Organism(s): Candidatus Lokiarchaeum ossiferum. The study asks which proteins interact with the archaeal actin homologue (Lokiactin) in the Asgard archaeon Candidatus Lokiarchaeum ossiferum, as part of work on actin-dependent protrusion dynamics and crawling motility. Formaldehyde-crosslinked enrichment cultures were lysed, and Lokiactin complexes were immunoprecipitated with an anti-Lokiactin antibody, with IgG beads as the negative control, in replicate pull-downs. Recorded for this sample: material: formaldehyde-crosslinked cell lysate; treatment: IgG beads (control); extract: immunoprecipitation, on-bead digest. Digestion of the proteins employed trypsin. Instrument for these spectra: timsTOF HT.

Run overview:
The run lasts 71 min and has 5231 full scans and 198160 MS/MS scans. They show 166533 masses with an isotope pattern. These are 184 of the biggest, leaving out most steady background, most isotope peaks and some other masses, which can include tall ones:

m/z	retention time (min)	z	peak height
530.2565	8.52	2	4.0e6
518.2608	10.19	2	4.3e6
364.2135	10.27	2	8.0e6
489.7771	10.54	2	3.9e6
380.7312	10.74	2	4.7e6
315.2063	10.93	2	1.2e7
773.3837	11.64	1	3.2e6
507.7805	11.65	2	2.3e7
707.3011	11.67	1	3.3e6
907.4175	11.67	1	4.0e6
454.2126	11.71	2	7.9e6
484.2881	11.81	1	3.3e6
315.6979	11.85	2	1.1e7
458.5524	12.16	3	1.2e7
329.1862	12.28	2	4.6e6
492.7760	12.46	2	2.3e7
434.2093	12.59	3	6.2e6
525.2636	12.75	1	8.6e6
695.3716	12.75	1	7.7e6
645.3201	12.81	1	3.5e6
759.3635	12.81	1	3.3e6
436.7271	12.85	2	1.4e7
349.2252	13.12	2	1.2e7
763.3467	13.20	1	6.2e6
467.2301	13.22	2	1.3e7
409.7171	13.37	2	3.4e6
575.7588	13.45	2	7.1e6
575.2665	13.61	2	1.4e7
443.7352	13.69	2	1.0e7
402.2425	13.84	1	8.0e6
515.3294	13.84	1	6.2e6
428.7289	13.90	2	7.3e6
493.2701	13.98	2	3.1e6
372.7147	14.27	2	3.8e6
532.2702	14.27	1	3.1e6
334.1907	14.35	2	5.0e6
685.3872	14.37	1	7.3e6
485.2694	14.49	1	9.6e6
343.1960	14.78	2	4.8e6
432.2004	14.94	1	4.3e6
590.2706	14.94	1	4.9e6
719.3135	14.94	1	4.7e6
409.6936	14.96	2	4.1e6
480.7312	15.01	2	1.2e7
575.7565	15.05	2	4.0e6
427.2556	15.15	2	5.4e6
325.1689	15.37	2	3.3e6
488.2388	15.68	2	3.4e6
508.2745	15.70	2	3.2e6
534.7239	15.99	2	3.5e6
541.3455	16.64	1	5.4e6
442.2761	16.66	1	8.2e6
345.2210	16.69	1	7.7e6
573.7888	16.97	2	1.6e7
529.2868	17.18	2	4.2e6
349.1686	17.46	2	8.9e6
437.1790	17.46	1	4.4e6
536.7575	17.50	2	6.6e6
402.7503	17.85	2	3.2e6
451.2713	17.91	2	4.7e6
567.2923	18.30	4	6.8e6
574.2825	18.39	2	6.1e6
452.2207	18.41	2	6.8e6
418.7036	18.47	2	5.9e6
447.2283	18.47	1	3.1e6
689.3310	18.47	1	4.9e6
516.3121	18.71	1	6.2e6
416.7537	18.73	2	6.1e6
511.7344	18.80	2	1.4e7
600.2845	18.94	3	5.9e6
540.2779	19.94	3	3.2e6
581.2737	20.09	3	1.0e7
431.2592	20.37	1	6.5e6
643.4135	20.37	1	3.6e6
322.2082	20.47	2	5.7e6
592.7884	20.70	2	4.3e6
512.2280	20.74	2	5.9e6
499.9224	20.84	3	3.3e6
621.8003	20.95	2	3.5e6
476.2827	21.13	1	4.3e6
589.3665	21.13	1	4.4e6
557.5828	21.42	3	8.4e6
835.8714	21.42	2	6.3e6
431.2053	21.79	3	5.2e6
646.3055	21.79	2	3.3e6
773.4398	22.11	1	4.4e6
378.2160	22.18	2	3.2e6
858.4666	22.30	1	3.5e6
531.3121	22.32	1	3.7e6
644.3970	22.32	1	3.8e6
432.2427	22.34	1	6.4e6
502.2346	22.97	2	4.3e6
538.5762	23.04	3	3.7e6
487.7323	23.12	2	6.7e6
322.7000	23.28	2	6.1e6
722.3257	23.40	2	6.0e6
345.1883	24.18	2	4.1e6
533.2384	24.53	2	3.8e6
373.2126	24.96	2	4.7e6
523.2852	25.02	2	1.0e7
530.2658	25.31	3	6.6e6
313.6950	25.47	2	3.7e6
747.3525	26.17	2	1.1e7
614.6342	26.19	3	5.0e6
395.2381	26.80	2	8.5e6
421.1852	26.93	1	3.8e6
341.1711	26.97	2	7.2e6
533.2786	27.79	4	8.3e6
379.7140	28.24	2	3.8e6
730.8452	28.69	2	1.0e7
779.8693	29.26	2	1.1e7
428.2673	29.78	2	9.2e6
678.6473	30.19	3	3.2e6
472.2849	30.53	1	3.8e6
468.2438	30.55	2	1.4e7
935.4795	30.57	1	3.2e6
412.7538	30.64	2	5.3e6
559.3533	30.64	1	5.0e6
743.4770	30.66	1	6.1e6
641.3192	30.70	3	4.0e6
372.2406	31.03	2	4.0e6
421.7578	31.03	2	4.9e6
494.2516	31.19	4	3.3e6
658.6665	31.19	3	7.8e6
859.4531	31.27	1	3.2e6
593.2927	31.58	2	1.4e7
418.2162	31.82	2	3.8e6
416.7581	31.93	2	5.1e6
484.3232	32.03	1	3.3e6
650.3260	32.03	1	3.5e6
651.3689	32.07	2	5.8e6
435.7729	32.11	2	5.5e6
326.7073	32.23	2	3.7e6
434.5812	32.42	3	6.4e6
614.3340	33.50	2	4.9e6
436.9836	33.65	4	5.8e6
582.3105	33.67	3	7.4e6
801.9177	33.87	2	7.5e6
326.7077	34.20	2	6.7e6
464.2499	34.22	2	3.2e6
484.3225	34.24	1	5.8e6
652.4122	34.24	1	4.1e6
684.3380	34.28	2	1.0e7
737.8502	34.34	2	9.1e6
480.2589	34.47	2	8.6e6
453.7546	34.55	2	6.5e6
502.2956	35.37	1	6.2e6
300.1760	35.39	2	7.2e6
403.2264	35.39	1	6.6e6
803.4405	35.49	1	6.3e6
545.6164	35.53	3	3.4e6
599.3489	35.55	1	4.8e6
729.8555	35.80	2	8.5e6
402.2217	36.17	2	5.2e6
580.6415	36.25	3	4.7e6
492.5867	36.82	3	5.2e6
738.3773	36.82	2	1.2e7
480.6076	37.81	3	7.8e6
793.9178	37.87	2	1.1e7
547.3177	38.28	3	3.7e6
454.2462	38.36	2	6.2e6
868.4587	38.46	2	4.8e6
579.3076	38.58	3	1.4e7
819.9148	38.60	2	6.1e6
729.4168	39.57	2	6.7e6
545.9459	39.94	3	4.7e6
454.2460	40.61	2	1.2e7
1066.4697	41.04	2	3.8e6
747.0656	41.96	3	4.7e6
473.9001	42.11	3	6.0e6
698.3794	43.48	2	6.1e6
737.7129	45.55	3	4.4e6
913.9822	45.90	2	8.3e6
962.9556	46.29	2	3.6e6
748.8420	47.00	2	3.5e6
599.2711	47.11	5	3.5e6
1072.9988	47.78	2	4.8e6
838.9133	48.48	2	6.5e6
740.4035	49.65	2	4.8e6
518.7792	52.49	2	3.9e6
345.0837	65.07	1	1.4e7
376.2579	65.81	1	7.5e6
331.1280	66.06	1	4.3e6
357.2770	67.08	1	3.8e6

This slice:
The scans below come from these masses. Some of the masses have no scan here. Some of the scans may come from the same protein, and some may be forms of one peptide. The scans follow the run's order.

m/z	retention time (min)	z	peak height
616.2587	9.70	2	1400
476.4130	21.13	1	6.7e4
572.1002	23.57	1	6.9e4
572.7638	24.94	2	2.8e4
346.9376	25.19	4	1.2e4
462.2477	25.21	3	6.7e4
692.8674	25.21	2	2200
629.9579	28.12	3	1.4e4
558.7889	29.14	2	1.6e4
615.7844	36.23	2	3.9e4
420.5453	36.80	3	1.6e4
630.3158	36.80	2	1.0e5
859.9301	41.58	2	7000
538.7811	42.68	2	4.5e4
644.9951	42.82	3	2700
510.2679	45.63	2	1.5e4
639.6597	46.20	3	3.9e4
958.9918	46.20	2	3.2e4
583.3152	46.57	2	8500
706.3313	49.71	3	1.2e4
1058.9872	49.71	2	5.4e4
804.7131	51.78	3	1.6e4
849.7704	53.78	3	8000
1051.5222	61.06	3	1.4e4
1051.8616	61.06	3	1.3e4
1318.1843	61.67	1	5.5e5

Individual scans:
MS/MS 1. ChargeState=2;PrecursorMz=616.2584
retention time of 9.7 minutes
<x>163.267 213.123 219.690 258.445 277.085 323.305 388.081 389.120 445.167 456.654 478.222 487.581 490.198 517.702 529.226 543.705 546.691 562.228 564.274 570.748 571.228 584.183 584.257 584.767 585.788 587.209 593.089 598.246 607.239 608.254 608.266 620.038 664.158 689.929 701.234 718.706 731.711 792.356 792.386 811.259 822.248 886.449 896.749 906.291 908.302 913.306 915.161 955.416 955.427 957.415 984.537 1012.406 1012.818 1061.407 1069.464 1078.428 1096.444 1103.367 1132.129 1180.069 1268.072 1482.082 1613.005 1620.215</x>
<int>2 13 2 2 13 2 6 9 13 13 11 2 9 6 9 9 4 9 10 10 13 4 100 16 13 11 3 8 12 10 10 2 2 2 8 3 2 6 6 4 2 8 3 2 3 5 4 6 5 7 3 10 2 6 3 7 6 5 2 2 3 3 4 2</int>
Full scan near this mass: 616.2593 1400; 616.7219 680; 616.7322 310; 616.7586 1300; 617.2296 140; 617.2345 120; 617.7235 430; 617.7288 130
Potential peptides:
1. M(+15.99)EYNNC(+57.02)EKK, probability 90%
Protein: FAD-binding PCMH-type domain-containing protein (NEF87_004856, A0ABY6I174)
Peak labels: b2 = 277.085, y7^2 = 478.222, y4 = 564.274, prec-CH4SO^2 = 584.257, y6 = 792.356, y7 = 955.427

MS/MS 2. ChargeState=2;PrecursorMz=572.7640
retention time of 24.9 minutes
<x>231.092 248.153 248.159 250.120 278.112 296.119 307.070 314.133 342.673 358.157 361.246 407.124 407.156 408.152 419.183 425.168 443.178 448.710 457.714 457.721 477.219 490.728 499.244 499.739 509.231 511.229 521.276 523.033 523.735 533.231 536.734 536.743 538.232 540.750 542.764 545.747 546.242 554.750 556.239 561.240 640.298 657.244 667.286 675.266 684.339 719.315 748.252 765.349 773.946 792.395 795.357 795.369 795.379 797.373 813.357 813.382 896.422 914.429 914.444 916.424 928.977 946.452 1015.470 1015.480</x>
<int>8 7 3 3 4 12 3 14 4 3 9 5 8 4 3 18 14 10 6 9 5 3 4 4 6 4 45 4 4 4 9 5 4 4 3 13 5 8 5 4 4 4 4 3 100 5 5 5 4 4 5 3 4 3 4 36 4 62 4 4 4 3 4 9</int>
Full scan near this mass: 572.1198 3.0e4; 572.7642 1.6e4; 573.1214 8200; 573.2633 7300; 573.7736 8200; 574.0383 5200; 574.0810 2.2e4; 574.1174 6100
Potential peptides:
1. ETTEYC(+57.02)LTK, probability 99%
Protein: FAD-binding PCMH-type domain-containing protein (NEF87_004856, A0ABY6I174)
Peak labels: y2 = 248.159, b3-H2O = 314.133, y5^2 = 342.673, y3 = 361.246, b4-H2O = 443.178, y7-H2O^2 = 448.710, y7^2 = 457.721, y4 = 521.276, int. YC(+57.02)LT = 538.232, y5 = 684.339, y6-H2O = 795.369, y6 = 813.382, y7-H2O = 896.422, y7 = 914.429, y8 = 1015.480

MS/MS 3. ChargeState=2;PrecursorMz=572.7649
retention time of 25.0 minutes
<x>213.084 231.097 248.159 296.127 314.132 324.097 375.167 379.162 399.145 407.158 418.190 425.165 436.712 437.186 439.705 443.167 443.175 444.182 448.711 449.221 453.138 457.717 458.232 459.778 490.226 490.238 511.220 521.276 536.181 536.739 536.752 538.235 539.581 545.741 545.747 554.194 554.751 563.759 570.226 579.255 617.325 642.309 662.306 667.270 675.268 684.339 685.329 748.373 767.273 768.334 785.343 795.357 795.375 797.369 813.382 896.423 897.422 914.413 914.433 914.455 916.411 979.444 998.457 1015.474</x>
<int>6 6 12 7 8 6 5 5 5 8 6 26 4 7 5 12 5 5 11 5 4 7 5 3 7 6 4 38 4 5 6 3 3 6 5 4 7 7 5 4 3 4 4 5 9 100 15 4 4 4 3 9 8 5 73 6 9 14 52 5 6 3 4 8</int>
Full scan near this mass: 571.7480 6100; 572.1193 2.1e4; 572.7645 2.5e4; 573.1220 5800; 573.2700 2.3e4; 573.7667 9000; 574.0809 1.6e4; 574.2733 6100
Same precursor as scan 2 and at about the same time. Recurring here: scan 2's y2, y4, y5, y6, y7, y7^2 and y8.
Potential peptides:
1. ETTEYC(+57.02)LTK, probability 99%
Protein: FAD-binding PCMH-type domain-containing protein (NEF87_004856, A0ABY6I174)
Peak labels: b2-H2O = 213.084, b2 = 231.097, y2 = 248.159, b3-H2O = 314.132, int. C(+57.02)LT = 375.167, int. YC(+57.02)L = 437.186, b4-H2O = 443.175, y7-H2O^2 = 448.711, y7^2 = 457.717, y4 = 521.276, int. YC(+57.02)LT = 538.235, int. TEYC(+57.02) = 554.194, prec-H2O^2 = 563.759, y5 = 684.339, y6-H2O = 795.375, y6 = 813.382, y7-H2O = 896.423, y7 = 914.433, y8-NH3 = 998.457, y8 = 1015.474

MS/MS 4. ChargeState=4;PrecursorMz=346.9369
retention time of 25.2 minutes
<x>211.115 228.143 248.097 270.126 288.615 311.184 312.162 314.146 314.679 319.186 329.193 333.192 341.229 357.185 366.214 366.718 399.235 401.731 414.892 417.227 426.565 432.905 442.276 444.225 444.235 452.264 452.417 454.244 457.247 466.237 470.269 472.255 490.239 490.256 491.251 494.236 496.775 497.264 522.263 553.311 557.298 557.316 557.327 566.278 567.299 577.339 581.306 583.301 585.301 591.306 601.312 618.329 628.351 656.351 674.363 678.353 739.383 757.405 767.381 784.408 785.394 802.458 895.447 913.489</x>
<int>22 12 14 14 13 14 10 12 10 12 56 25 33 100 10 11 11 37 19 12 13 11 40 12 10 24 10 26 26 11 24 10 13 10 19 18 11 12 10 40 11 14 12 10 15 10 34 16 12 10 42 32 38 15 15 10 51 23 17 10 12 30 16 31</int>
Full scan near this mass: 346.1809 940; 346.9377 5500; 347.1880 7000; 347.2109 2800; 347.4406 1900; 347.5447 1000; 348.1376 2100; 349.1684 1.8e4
Potential peptides:
1. AREPEAIREWK, probability 99%
Protein: FAD-binding PCMH-type domain-containing protein (NEF87_004856, A0ABY6I174)
Peak labels: b2 = 228.143, a3 = 329.193, y2 = 333.192, int. AIR = 341.229, b3 = 357.185, y5^2 = 366.214, int. IRE = 399.235, y6^2 = 401.731, y3-H2O = 444.225, b4 = 454.244, y7-H2O^2 = 457.247, int. EAIR = 470.269, y4-NH3 = 601.312, y4 = 618.329, y6 = 802.458, y7-H2O = 913.489

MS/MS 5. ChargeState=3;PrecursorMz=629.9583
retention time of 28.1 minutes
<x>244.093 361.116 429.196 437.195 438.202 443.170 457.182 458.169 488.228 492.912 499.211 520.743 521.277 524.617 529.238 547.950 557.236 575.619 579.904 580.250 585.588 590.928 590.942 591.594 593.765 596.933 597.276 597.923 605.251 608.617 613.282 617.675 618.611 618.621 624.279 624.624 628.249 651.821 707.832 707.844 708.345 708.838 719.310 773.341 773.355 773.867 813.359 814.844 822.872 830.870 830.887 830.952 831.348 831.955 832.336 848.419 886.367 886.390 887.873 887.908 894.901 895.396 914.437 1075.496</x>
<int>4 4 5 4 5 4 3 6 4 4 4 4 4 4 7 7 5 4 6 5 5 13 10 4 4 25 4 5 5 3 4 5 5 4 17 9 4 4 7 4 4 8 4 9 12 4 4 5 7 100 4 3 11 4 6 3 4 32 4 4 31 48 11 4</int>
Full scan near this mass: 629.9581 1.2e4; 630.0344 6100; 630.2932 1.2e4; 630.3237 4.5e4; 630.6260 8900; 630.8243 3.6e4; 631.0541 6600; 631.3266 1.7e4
Potential peptides:
1. VQDMNRETTEYC(+57.02)LTK, probability 99%
Protein: FAD-binding PCMH-type domain-containing protein (NEF87_004856, A0ABY6I174)
Peak labels: int. QD = 244.093, int. DMN = 361.116, b7^2 = 437.195, b4-NH3 = 457.182, y4 = 521.277, b9-H2O^2 = 529.238, b10-H2O^2 = 593.765, y14^3 = 596.933, prec-NH3^3 = 624.279, y11^2 = 707.832, y12^2 = 773.355, y13^2 = 830.870, y14-NH3^2 = 886.390, y14^2 = 894.901, y14^2+i = 895.396, y7 = 914.437, b9 = 1075.496

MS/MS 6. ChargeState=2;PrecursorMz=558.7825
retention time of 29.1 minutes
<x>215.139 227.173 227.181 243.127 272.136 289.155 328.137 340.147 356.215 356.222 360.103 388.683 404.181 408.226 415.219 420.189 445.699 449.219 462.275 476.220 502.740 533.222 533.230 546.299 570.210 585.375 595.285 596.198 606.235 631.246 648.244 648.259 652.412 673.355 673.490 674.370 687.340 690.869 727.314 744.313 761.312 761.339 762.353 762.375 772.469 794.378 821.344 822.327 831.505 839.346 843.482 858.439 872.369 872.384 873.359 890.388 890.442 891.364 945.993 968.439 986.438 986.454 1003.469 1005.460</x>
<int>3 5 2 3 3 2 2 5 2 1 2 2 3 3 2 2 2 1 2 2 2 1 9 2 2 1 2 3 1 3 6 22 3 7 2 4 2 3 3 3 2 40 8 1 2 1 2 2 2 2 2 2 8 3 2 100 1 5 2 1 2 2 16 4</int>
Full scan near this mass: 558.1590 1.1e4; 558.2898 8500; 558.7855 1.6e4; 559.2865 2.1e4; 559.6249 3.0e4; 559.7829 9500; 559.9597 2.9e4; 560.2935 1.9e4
Potential peptides:
1. IIEIDEDNR, probability 99%
Protein: FAD-binding PCMH-type domain-containing protein (NEF87_004856, A0ABY6I174)
Peak labels: b2 = 227.173, y2-NH3 = 272.136, b3 = 356.215, int. DED = 360.103, y3 = 404.181, y7^2 = 445.699, y4 = 533.230, y5 = 648.259, y6-NH3 = 744.313, y6 = 761.339, y7-H2O = 872.369, y7-NH3 = 873.359, y7 = 890.388, y8-NH3 = 986.438, y8 = 1003.469

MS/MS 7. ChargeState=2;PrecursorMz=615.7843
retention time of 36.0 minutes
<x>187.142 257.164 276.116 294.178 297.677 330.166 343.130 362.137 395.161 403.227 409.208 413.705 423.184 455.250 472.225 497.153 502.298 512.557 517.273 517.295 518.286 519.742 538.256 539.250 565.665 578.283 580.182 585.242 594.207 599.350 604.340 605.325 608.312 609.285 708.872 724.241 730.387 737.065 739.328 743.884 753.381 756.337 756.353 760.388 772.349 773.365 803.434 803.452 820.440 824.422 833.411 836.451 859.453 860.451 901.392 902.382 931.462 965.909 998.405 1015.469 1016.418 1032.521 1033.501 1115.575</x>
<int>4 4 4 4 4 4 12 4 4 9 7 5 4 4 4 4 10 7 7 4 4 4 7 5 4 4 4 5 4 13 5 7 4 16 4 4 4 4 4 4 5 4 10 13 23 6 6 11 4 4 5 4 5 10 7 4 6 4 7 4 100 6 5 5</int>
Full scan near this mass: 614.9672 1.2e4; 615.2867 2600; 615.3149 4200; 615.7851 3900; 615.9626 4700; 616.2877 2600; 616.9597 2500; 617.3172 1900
Potential peptides:
1. TIDEYAEDFK, probability 99%
Protein: FAD-binding PCMH-type domain-containing protein (NEF87_004856, A0ABY6I174)
Peak labels: a2 = 187.142, y2 = 294.178, b3 = 330.166, y3 = 409.208, y5 = 609.285, y6 = 772.349, y7 = 901.392, y8-H2O = 998.405, y8 = 1016.418

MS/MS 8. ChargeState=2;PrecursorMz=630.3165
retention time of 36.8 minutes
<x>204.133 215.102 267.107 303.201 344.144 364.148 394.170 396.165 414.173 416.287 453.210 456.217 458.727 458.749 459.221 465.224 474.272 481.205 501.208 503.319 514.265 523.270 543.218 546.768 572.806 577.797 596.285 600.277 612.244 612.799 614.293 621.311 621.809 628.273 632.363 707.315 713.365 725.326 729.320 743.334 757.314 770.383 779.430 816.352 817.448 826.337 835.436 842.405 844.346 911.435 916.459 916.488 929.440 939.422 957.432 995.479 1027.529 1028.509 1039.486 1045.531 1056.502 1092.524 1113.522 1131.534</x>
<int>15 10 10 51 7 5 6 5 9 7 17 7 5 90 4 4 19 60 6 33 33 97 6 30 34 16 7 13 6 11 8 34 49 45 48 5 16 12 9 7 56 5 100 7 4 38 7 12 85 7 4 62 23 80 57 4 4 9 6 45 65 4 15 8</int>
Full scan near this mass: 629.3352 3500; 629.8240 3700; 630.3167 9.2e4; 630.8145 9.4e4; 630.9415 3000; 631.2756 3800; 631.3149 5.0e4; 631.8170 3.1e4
Potential peptides:
1. DVEHFESIVGK, probability 99%
Protein: FAD-binding PCMH-type domain-containing protein (NEF87_004856, A0ABY6I174)
Peak labels: y2 = 204.133, b2 = 215.102, int. EH = 267.107, y3 = 303.201, b3 = 344.144, int. FES = 364.148, y4 = 416.287, a4 = 453.210, y8^2 = 458.749, b4 = 481.205, int. HFES = 501.208, y5 = 503.319, y9-H2O^2 = 514.265, y9^2 = 523.270, int. EHFE = 543.218, y10^2 = 572.806, a5 = 600.277, prec-H2O^2 = 621.311, prec-NH3^2 = 621.809, b5 = 628.273, y6 = 632.363, a6 = 729.320, b6 = 757.314, y7 = 779.430, a7 = 816.352, b7-H2O = 826.337, b7 = 844.346, y8 = 916.488, a8 = 929.440, b8-H2O = 939.422, b8 = 957.432, y9-H2O = 1027.529, y9-NH3 = 1028.509, y9 = 1045.531, b9 = 1056.502, b10 = 1113.522

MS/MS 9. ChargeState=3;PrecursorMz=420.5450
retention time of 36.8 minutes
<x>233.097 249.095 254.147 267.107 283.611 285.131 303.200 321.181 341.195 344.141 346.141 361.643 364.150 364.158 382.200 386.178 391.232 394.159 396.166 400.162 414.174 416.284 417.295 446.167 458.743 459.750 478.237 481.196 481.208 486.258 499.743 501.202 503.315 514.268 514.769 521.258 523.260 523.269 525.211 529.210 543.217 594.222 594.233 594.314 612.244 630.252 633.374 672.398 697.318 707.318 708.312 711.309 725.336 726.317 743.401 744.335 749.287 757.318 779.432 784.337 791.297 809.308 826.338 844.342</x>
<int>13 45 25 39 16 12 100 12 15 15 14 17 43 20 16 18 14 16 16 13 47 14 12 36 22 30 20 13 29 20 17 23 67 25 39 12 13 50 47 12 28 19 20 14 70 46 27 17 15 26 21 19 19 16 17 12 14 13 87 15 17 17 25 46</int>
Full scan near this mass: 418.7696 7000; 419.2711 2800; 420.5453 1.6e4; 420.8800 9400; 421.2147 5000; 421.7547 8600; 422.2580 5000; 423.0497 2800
The same neutral mass as scan 8, in a different charge state and at about the same time. The peaks in common include that scan's b6, b7, y3, y4, y5, y7, y8^2 and y9^2.
Potential peptides:
1. DVEHFESIVGK, probability 99%
Protein: FAD-binding PCMH-type domain-containing protein (NEF87_004856, A0ABY6I174)
Peak labels: y3 = 303.200, b3 = 344.141, int. FES = 364.150, y10^3 = 382.200, int. EHF-H2O = 396.166, int. EHF = 414.174, y4 = 416.284, y8^2 = 458.743, b4 = 481.208, int. HFES = 501.202, y5 = 503.315, y9-H2O^2 = 514.268, y9^2 = 523.269, int. EHFE = 543.217, b6 = 757.318, y7 = 779.432, b7-H2O = 826.338, b7 = 844.342

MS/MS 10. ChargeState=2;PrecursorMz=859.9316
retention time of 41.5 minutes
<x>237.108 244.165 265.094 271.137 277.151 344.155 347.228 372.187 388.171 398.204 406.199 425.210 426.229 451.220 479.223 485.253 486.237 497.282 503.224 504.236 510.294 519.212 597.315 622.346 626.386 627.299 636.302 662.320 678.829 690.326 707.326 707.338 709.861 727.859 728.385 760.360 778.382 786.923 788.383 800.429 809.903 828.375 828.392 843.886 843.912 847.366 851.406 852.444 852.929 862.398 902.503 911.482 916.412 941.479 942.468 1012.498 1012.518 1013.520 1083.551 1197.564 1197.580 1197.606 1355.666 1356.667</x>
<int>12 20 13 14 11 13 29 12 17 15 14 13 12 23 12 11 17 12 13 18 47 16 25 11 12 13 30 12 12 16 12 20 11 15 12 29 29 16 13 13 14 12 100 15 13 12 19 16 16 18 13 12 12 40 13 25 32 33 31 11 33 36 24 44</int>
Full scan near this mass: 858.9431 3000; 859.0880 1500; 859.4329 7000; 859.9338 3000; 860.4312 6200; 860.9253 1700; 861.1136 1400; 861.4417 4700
Potential peptides:
1. TYVSANAAIC(+57.02)ASYLSK, probability 99%
Protein: FAD-binding PCMH-type domain-containing protein (NEF87_004856, A0ABY6I174)
Peak labels: int. SANA = 344.155, y3 = 347.228, int. VSAN = 372.187, b4 = 451.220, y4 = 510.294, b6 = 636.302, b7 = 707.338, b8-H2O = 760.360, b8 = 778.382, y7 = 828.392, prec-NH3^2 = 851.406, y8 = 941.479, y9 = 1012.518, y9+i = 1013.520, y10 = 1083.551, y11 = 1197.606, y13 = 1355.666

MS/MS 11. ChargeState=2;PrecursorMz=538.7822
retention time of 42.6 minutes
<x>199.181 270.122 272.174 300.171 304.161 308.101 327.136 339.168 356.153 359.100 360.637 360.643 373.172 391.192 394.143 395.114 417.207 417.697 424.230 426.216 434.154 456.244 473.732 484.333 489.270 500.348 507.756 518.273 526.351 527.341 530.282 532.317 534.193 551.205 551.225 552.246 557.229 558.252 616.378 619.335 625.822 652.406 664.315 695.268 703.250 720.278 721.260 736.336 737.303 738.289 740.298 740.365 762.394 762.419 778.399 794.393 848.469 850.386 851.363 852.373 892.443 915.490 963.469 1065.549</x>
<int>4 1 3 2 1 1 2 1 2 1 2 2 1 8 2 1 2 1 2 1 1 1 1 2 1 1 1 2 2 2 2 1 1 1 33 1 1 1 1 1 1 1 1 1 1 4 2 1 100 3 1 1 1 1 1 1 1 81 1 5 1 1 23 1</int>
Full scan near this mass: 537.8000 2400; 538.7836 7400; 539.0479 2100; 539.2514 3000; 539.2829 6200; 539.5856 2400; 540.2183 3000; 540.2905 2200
Potential peptides:
1. ILIWC(+57.02)SER, probability 99%
Protein: FAD-binding PCMH-type domain-containing protein (NEF87_004856, A0ABY6I174)
Peak labels: a2 = 199.181, int. IW-CO = 272.174, int. IW = 300.171, y2 = 304.161, y5-NH3^2 = 360.643, y3 = 391.192, y4-NH3 = 534.193, y4 = 551.225, y5-NH3 = 720.278, y5 = 737.303, y6 = 850.386, y7 = 963.469

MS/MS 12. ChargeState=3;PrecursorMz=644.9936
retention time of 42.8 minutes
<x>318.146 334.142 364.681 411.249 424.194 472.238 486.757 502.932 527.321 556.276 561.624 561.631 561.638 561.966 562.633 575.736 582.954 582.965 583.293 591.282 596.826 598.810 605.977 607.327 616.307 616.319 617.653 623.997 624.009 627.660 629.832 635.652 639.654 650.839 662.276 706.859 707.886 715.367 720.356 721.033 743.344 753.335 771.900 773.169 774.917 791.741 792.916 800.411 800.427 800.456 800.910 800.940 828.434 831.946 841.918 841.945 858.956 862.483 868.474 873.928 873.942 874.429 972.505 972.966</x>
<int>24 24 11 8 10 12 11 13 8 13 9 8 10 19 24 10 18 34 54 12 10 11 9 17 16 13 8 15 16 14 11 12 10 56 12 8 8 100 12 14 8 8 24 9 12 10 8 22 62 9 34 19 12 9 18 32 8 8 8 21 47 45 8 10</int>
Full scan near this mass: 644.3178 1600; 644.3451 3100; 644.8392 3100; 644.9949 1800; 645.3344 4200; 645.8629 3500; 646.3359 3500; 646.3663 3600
Potential peptides:
1. SVM(+15.99)GLESQIGDC(+57.02)IVRPR, probability 99%
Protein: FAD-binding PCMH-type domain-containing protein (NEF87_004856, A0ABY6I174)
Peak labels: int. M(+15.99)GL = 318.146, b3 = 334.142, y3-NH3 = 411.249, y8^2 = 486.757, y10-NH3^2 = 598.810, y10^2 = 607.327, y11^2 = 650.839, y12-NH3^2 = 706.859, y12^2 = 715.367, y13^2 = 771.900, y14^2 = 800.411, y6 = 800.456, y14^2+i = 800.910, y15^2 = 873.942, y8 = 972.505

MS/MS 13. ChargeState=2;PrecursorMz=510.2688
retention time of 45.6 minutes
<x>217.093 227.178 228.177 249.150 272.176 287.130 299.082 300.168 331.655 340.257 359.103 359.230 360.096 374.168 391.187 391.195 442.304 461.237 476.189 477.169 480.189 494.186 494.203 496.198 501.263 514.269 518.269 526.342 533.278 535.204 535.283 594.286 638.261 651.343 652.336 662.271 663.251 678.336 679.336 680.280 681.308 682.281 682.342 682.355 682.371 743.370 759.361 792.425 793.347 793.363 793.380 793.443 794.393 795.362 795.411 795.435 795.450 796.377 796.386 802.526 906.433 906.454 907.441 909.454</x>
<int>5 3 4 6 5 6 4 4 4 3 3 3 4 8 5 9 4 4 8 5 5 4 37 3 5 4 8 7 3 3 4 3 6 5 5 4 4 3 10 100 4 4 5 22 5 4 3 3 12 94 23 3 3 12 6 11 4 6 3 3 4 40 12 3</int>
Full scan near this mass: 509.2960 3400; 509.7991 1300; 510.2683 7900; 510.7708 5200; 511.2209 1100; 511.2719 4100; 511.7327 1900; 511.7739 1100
Compared with scan 11, this peptide measures about 57.03 Da lighter. The peaks in common include scan 11's y3. Shifted by that mass: that scan's y4 to 494.203, y5 to 680.280, y6 to 793.363, y7 to 906.454.
Potential peptides:
1. ILIWCSER, probability 99%
Protein: FAD-binding PCMH-type domain-containing protein (NEF87_004856, A0ABY6I174)
Peak labels: b2 = 227.178, y2-NH3 = 287.130, b3 = 340.257, y3-NH3 = 374.168, y3 = 391.195, y4-H2O = 476.189, y4-NH3 = 477.169, y4 = 494.203, prec-H2O^2 = 501.263, b4 = 526.342, y5-H2O = 662.271, y5-NH3 = 663.251, y5 = 680.280, y6 = 793.363, y7 = 906.454

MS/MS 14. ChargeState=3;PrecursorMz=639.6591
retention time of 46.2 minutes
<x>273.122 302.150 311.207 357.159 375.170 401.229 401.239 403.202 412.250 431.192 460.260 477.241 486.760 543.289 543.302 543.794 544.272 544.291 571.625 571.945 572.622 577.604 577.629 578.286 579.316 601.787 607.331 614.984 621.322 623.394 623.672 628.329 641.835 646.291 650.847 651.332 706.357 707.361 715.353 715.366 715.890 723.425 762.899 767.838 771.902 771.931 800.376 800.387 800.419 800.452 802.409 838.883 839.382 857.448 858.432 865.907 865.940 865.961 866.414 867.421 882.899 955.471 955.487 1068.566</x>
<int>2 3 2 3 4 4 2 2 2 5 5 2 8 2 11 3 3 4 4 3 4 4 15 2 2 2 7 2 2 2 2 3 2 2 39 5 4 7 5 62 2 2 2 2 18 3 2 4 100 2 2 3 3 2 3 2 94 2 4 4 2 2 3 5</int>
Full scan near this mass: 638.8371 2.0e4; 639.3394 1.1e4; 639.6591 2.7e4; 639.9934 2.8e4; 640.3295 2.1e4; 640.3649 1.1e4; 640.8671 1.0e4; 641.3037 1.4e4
Compared with scan 12, the neutral mass is about 16.00 Da lighter. Shared peaks include scan 12's y6, y8^2, y10^2, y11^2, y12^2, y13^2 and y14^2. Moved by the same mass, divided by the ion's charge: that scan's y15^2 to 865.940.
Potential peptides:
1. SVMGLESQIGDC(+57.02)IVRPR, probability 99%
Protein: FAD-binding PCMH-type domain-containing protein (NEF87_004856, A0ABY6I174)
Peak labels: b4-H2O = 357.159, b4 = 375.170, y8^2 = 486.760, y9^2 = 543.302, y15^3 = 577.629, y10^2 = 607.331, y5-NH3 = 623.394, y11-H2O^2 = 641.835, y11^2 = 650.847, y12-H2O^2 = 706.357, y12^2 = 715.366, y13-H2O^2 = 762.899, y13^2 = 771.902, y14^2 = 800.419, y6 = 800.452, y15^2 = 865.940, y8-NH3 = 955.471, y9-NH3 = 1068.566

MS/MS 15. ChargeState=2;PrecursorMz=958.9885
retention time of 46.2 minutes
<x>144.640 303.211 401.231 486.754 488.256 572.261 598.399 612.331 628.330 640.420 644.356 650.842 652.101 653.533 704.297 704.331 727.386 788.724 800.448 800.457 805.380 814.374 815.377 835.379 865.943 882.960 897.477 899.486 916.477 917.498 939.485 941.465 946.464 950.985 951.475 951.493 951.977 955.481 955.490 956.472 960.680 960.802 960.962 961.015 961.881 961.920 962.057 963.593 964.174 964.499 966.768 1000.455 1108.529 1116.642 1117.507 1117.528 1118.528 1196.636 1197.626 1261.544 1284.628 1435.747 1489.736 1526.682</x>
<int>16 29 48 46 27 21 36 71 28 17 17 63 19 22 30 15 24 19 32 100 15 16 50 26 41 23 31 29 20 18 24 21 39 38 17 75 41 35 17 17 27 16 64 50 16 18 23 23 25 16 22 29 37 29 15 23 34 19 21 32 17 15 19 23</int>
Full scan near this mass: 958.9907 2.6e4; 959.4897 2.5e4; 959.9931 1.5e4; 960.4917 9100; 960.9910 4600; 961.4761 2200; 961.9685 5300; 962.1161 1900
The same neutral mass as scan 14, in a different charge state and at about the same time. The peaks in common include scan 14's y6, y8^2, y11^2 and y15^2.
Potential peptides:
1. SVMGLESQIGDC(+57.02)IVRPR, probability 90%
Protein: FAD-binding PCMH-type domain-containing protein (NEF87_004856, A0ABY6I174)
Peak labels: y8^2 = 486.754, b5 = 488.256, y5 = 640.420, y11^2 = 650.842, b7 = 704.331, y6 = 800.457, b8-H2O = 814.374, b8-NH3 = 815.377, y15^2 = 865.943, y7-H2O = 897.477, y8-NH3 = 955.481, b11 = 1117.528, y10-NH3 = 1196.636

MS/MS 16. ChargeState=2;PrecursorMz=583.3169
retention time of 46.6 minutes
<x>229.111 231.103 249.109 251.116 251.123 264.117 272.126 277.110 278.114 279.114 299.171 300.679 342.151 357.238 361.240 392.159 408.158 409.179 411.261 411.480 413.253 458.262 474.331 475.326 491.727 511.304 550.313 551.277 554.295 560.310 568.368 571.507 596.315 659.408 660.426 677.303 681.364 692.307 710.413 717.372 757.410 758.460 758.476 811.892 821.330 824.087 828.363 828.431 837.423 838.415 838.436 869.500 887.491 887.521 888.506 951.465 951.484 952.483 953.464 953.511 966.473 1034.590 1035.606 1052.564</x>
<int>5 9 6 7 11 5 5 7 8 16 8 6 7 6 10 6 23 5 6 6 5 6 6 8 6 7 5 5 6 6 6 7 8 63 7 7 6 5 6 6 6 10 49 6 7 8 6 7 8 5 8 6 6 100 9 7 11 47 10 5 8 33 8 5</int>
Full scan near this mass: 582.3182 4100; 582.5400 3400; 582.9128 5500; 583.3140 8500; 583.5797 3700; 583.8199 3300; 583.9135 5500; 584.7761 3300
Potential peptides:
1. MFEVGQIITK, probability 99%
Protein: MaoC-like domain-containing protein (NEF87_004363, A0ABY6HXH3)
Peak labels: a2 = 251.123, b2 = 279.114, int. GQI = 299.171, y3 = 361.240, b3 = 408.158, y4 = 474.331, y6 = 659.408, b6 = 692.307, y7 = 758.476, y8-H2O = 869.500, y8 = 887.521, y9 = 1034.590

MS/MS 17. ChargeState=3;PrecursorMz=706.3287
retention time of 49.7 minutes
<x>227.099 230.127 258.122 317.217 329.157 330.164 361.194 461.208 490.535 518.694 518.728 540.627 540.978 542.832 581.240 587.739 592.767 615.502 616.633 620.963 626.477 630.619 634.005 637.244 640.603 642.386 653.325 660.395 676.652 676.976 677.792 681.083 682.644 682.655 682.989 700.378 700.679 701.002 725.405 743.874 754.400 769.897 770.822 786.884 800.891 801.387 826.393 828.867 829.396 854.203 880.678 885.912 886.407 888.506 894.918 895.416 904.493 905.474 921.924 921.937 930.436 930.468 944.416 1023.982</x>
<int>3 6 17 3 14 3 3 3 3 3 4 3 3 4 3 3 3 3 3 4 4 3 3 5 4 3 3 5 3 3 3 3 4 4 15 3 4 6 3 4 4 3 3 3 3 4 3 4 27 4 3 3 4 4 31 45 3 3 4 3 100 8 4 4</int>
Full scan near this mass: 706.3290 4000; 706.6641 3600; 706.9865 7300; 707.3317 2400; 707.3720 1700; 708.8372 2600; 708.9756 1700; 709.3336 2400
Potential peptides:
1. AWAMGNSHDMQDLTLEIGK, probability 90%
Protein: FAD-binding PCMH-type domain-containing protein (NEF87_004856, A0ABY6I174)
Peak labels: a2 = 230.127, b2 = 258.122, y3 = 317.217, b3 = 329.157, int. DLT = 330.164, y6-H2O = 642.386, y6 = 660.395, y18^3 = 682.655, y13^2 = 743.874, b14-H2O^2 = 770.822, y14^2 = 800.891, y14^2+i = 801.387, y15^2 = 829.396, y16-H2O^2 = 885.912, y16-NH3^2 = 886.407, y8 = 888.506, y16^2 = 894.918, y16^2+i = 895.416, y17-NH3^2 = 921.924, y17^2 = 930.436

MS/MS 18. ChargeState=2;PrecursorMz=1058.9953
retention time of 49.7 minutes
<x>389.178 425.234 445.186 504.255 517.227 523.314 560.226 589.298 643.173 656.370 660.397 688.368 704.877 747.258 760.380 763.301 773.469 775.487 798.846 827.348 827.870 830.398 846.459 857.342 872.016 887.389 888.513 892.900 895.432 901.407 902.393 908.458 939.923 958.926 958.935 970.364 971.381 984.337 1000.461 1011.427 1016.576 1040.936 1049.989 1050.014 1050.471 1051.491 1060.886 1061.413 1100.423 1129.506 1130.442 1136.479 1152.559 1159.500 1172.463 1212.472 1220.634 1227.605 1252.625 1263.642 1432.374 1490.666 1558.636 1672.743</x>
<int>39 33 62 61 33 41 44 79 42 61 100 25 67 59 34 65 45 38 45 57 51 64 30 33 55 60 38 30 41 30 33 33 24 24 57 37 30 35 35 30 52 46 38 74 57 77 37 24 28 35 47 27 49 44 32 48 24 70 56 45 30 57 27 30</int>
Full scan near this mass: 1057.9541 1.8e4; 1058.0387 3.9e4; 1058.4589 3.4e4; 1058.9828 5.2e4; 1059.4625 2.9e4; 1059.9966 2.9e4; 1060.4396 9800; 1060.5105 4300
Potential peptides:
1. AWAMGNSHDMQDLTLEIGK, probability 90%
Protein: FAD-binding PCMH-type domain-containing protein (NEF87_004856, A0ABY6I174)
Peak labels: b5 = 517.227, y6 = 660.397, y7 = 773.469, b15-H2O^2 = 827.348, b15-NH3^2 = 827.870, y8 = 888.513, y9 = 1016.576, prec-H2O^2 = 1049.989, prec-NH3^2 = 1050.471, b11-NH3 = 1212.472, b14 = 1558.636

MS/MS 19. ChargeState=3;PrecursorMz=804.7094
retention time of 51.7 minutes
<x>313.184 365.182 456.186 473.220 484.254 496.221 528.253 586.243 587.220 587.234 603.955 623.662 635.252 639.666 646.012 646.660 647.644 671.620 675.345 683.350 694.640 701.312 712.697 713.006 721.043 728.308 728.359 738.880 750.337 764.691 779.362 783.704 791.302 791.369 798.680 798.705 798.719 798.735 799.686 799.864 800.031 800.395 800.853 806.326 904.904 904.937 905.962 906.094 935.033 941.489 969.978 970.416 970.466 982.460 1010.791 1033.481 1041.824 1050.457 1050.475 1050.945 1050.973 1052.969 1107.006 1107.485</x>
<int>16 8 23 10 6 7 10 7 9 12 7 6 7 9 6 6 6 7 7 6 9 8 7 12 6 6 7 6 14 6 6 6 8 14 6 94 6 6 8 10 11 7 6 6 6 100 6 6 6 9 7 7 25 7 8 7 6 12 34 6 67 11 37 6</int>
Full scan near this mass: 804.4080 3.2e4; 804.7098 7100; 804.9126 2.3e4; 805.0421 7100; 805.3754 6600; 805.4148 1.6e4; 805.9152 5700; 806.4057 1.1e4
Potential peptides:
1. QAIC(+57.02)MPIVC(+57.02)FDSAKPEDFQR, probability 90%
Protein: FAD-binding PCMH-type domain-containing protein (NEF87_004856, A0ABY6I174)
Peak labels: b3 = 313.184, b4-NH3 = 456.186, b4 = 473.220, b5-H2O = 586.243, b5-NH3 = 587.234, b6 = 701.312, y12^2 = 750.337, y6 = 791.369, prec-H2O^3 = 798.705, y13^2 = 799.864, y15^2 = 904.937, y16^2 = 970.466, y17^2 = 1050.475, y17^2+i = 1050.973, y18^2 = 1107.006

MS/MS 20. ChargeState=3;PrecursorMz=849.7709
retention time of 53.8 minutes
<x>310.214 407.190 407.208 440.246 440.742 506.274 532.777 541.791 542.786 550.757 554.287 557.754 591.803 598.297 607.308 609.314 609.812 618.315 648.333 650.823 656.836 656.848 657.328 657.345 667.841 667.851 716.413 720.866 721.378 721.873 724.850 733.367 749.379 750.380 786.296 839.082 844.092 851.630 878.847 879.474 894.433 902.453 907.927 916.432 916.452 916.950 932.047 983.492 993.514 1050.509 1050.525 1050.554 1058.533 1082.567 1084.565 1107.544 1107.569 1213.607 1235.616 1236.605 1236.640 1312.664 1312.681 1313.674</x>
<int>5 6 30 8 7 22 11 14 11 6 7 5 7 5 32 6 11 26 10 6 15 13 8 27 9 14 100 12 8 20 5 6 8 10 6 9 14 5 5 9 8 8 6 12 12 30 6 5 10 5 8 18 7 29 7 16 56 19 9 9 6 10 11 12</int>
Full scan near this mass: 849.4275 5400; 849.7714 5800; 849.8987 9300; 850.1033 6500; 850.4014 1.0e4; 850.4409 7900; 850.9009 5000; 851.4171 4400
Potential peptides:
1. LEFGIAHNTVMVQGGNYPLVMTR, probability 99%
Protein: FAD-binding PCMH-type domain-containing protein (NEF87_004856, A0ABY6I174)
Peak labels: int. PLV = 310.214, y3 = 407.208, y7^2 = 440.246, y4 = 506.274, b10-H2O^2 = 532.777, b10^2 = 541.791, y10^2 = 554.287, b11-H2O^2 = 598.297, b11^2 = 607.308, y11-H2O^2 = 609.314, y11-NH3^2 = 609.812, y11^2 = 618.315, b12-NH3^2 = 648.333, b12^2 = 656.836, y12^2 = 667.851, y6 = 716.413, b13^2 = 720.866, y13-NH3^2 = 724.850, y13^2 = 733.367, b14^2 = 749.379, b7-H2O = 750.380, prec-NH3^3 = 844.092, y7 = 879.474, b17-NH3^2 = 907.927, b17^2 = 916.452, b9 = 983.492, y8 = 993.514, y9 = 1050.554, b10 = 1082.567, y10 = 1107.569, b11 = 1213.607, y11 = 1235.616, b12 = 1312.664, b12+i = 1313.674

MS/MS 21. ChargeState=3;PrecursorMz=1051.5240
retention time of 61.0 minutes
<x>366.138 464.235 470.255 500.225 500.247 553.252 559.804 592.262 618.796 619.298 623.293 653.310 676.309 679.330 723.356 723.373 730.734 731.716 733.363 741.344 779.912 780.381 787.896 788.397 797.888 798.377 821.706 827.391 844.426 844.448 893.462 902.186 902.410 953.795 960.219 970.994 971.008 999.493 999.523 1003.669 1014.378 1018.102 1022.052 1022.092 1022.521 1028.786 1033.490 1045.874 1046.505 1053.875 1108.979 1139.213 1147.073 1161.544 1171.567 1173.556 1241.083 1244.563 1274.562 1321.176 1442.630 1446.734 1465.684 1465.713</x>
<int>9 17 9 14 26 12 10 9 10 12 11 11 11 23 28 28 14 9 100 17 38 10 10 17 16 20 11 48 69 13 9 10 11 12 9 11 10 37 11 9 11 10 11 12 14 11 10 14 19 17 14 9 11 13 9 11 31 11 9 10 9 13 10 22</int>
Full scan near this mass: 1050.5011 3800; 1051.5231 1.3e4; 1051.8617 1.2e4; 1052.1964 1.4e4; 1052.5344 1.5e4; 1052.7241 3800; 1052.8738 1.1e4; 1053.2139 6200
Potential peptides:
1. IIEIDEDNRYAIIEPGVTNGELWAYMK, probability 60%
2. another sequence or form, probability 40%
Protein: FAD-binding PCMH-type domain-containing protein (NEF87_004856, A0ABY6I174), if the peptide is right
Peak labels: y12-NH3^2 = 676.309, b12^2 = 723.373, y13^2 = 733.363, b13^2 = 779.912, y14^2 = 797.888, b14^2 = 844.426, b17^2 = 971.008, b21^2 = 1171.567, b10-NH3 = 1244.563, b23^2 = 1321.176, y13 = 1465.713

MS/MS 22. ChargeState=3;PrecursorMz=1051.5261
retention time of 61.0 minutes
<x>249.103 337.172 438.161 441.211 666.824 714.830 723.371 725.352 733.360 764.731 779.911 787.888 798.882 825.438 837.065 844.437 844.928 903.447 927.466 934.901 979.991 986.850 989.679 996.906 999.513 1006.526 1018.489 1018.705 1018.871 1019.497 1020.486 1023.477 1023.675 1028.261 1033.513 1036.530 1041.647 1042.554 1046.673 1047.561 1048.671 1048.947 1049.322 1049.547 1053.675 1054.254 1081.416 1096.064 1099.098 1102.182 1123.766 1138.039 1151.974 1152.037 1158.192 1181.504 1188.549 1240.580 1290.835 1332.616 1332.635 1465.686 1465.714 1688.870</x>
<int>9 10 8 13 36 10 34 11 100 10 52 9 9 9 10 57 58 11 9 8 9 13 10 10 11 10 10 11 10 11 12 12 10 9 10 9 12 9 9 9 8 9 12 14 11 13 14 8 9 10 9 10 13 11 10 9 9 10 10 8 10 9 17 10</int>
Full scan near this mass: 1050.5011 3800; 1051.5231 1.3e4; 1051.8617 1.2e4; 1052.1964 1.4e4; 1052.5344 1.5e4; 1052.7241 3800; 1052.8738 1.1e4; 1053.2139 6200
Potential peptides:
1. IIEIDEDNRYAIIEPGVTNGELWAYMK, probability 60%
2. another sequence or form, probability 40%
Protein: FAD-binding PCMH-type domain-containing protein (NEF87_004856, A0ABY6I174), if the peptide is right
Peak labels: y3 = 441.211, b11^2 = 666.824, b12^2 = 723.371, y13^2 = 733.360, b13^2 = 779.911, b14^2 = 844.437, y18-NH3^2 = 1019.497, b11 = 1332.635, y13 = 1465.714

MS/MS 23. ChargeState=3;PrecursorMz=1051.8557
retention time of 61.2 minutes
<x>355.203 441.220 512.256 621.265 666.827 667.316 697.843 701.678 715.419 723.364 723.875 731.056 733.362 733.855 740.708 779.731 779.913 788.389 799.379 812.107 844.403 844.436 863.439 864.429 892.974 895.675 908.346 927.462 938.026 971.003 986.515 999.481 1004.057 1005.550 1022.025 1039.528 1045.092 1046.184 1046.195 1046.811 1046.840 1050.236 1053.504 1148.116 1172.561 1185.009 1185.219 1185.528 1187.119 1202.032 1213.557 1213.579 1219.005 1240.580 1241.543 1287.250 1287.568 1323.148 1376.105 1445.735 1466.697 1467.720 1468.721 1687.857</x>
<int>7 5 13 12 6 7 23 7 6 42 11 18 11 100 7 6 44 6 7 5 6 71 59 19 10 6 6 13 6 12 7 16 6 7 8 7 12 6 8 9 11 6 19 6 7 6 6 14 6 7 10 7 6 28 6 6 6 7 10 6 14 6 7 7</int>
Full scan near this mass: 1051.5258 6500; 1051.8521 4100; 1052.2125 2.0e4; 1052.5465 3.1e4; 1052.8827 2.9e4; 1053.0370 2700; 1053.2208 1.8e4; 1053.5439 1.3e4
Potential peptides:
1. IIEIDEDNRYAIIEPGVTN(+0.98)GELWAYMK, probability 75%
2. another sequence or form, probability 25%
Protein: FAD-binding PCMH-type domain-containing protein (NEF87_004856, A0ABY6I174), if the peptide is right
Peak labels: y3 = 441.220, y4 = 512.256, b11^2 = 666.827, b12^2 = 723.364, y13^2 = 733.855, b13^2 = 779.913, b14^2 = 844.436, b17^2 = 971.003, prec-NH3^3 = 1046.184, y10 = 1213.557, b12 = 1445.735, y13 = 1466.697, b14 = 1687.857

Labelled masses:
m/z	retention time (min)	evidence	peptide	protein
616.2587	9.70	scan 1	M(+15.99)EYNNC(+57.02)EKK	FAD-binding PCMH-type domain-containing protein (A0ABY6I174)
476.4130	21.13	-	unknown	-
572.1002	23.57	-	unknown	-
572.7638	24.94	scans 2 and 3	ETTEYC(+57.02)LTK	FAD-binding PCMH-type domain-containing protein (A0ABY6I174)
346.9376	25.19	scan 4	AREPEAIREWK	FAD-binding PCMH-type domain-containing protein (A0ABY6I174)
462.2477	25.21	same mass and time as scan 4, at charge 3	AREPEAIREWK	FAD-binding PCMH-type domain-containing protein (A0ABY6I174)
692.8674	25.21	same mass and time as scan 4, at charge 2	AREPEAIREWK	FAD-binding PCMH-type domain-containing protein (A0ABY6I174)
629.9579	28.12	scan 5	VQDMNRETTEYC(+57.02)LTK	FAD-binding PCMH-type domain-containing protein (A0ABY6I174)
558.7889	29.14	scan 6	IIEIDEDNR	FAD-binding PCMH-type domain-containing protein (A0ABY6I174)
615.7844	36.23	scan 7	TIDEYAEDFK	FAD-binding PCMH-type domain-containing protein (A0ABY6I174)
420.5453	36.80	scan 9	DVEHFESIVGK	FAD-binding PCMH-type domain-containing protein (A0ABY6I174)
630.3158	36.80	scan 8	DVEHFESIVGK	FAD-binding PCMH-type domain-containing protein (A0ABY6I174)
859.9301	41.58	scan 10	TYVSANAAIC(+57.02)ASYLSK	FAD-binding PCMH-type domain-containing protein (A0ABY6I174)
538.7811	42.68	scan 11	ILIWC(+57.02)SER	FAD-binding PCMH-type domain-containing protein (A0ABY6I174)
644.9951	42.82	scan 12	SVM(+15.99)GLESQIGDC(+57.02)IVRPR	FAD-binding PCMH-type domain-containing protein (A0ABY6I174)
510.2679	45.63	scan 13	ILIWCSER	FAD-binding PCMH-type domain-containing protein (A0ABY6I174)
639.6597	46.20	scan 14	SVMGLESQIGDC(+57.02)IVRPR	FAD-binding PCMH-type domain-containing protein (A0ABY6I174)
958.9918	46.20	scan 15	SVMGLESQIGDC(+57.02)IVRPR	FAD-binding PCMH-type domain-containing protein (A0ABY6I174)
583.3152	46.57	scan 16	MFEVGQIITK	MaoC-like domain-containing protein (A0ABY6HXH3)
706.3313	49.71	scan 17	AWAMGNSHDMQDLTLEIGK	FAD-binding PCMH-type domain-containing protein (A0ABY6I174)
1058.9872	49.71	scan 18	AWAMGNSHDMQDLTLEIGK	FAD-binding PCMH-type domain-containing protein (A0ABY6I174)
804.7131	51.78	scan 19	QAIC(+57.02)MPIVC(+57.02)FDSAKPEDFQR	FAD-binding PCMH-type domain-containing protein (A0ABY6I174)
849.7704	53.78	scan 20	LEFGIAHNTVMVQGGNYPLVMTR	FAD-binding PCMH-type domain-containing protein (A0ABY6I174)
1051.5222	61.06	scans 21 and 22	IIEIDEDNRYAIIEPGVTNGELWAYMK (uncertain)	FAD-binding PCMH-type domain-containing protein (A0ABY6I174), if the peptide is right
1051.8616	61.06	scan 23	IIEIDEDNRYAIIEPGVTN(+0.98)GELWAYMK (uncertain)	FAD-binding PCMH-type domain-containing protein (A0ABY6I174), if the peptide is right
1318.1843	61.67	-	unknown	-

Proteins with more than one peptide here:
- Scans 1, 2, 3, 4, 5, 6, 7, 8, 9, 10, 11, 12, 13, 14, 15, 17, 18, 19 and 20: 13 peptides of FAD-binding PCMH-type domain-containing protein (NEF87_004856, A0ABY6I174). These scans cover residues 1-53, 61-68, 103-111, 239-280, 321-330, 334-344 and 413-447 of its 495 residues. Scans 21, 22 and 23 may belong here too.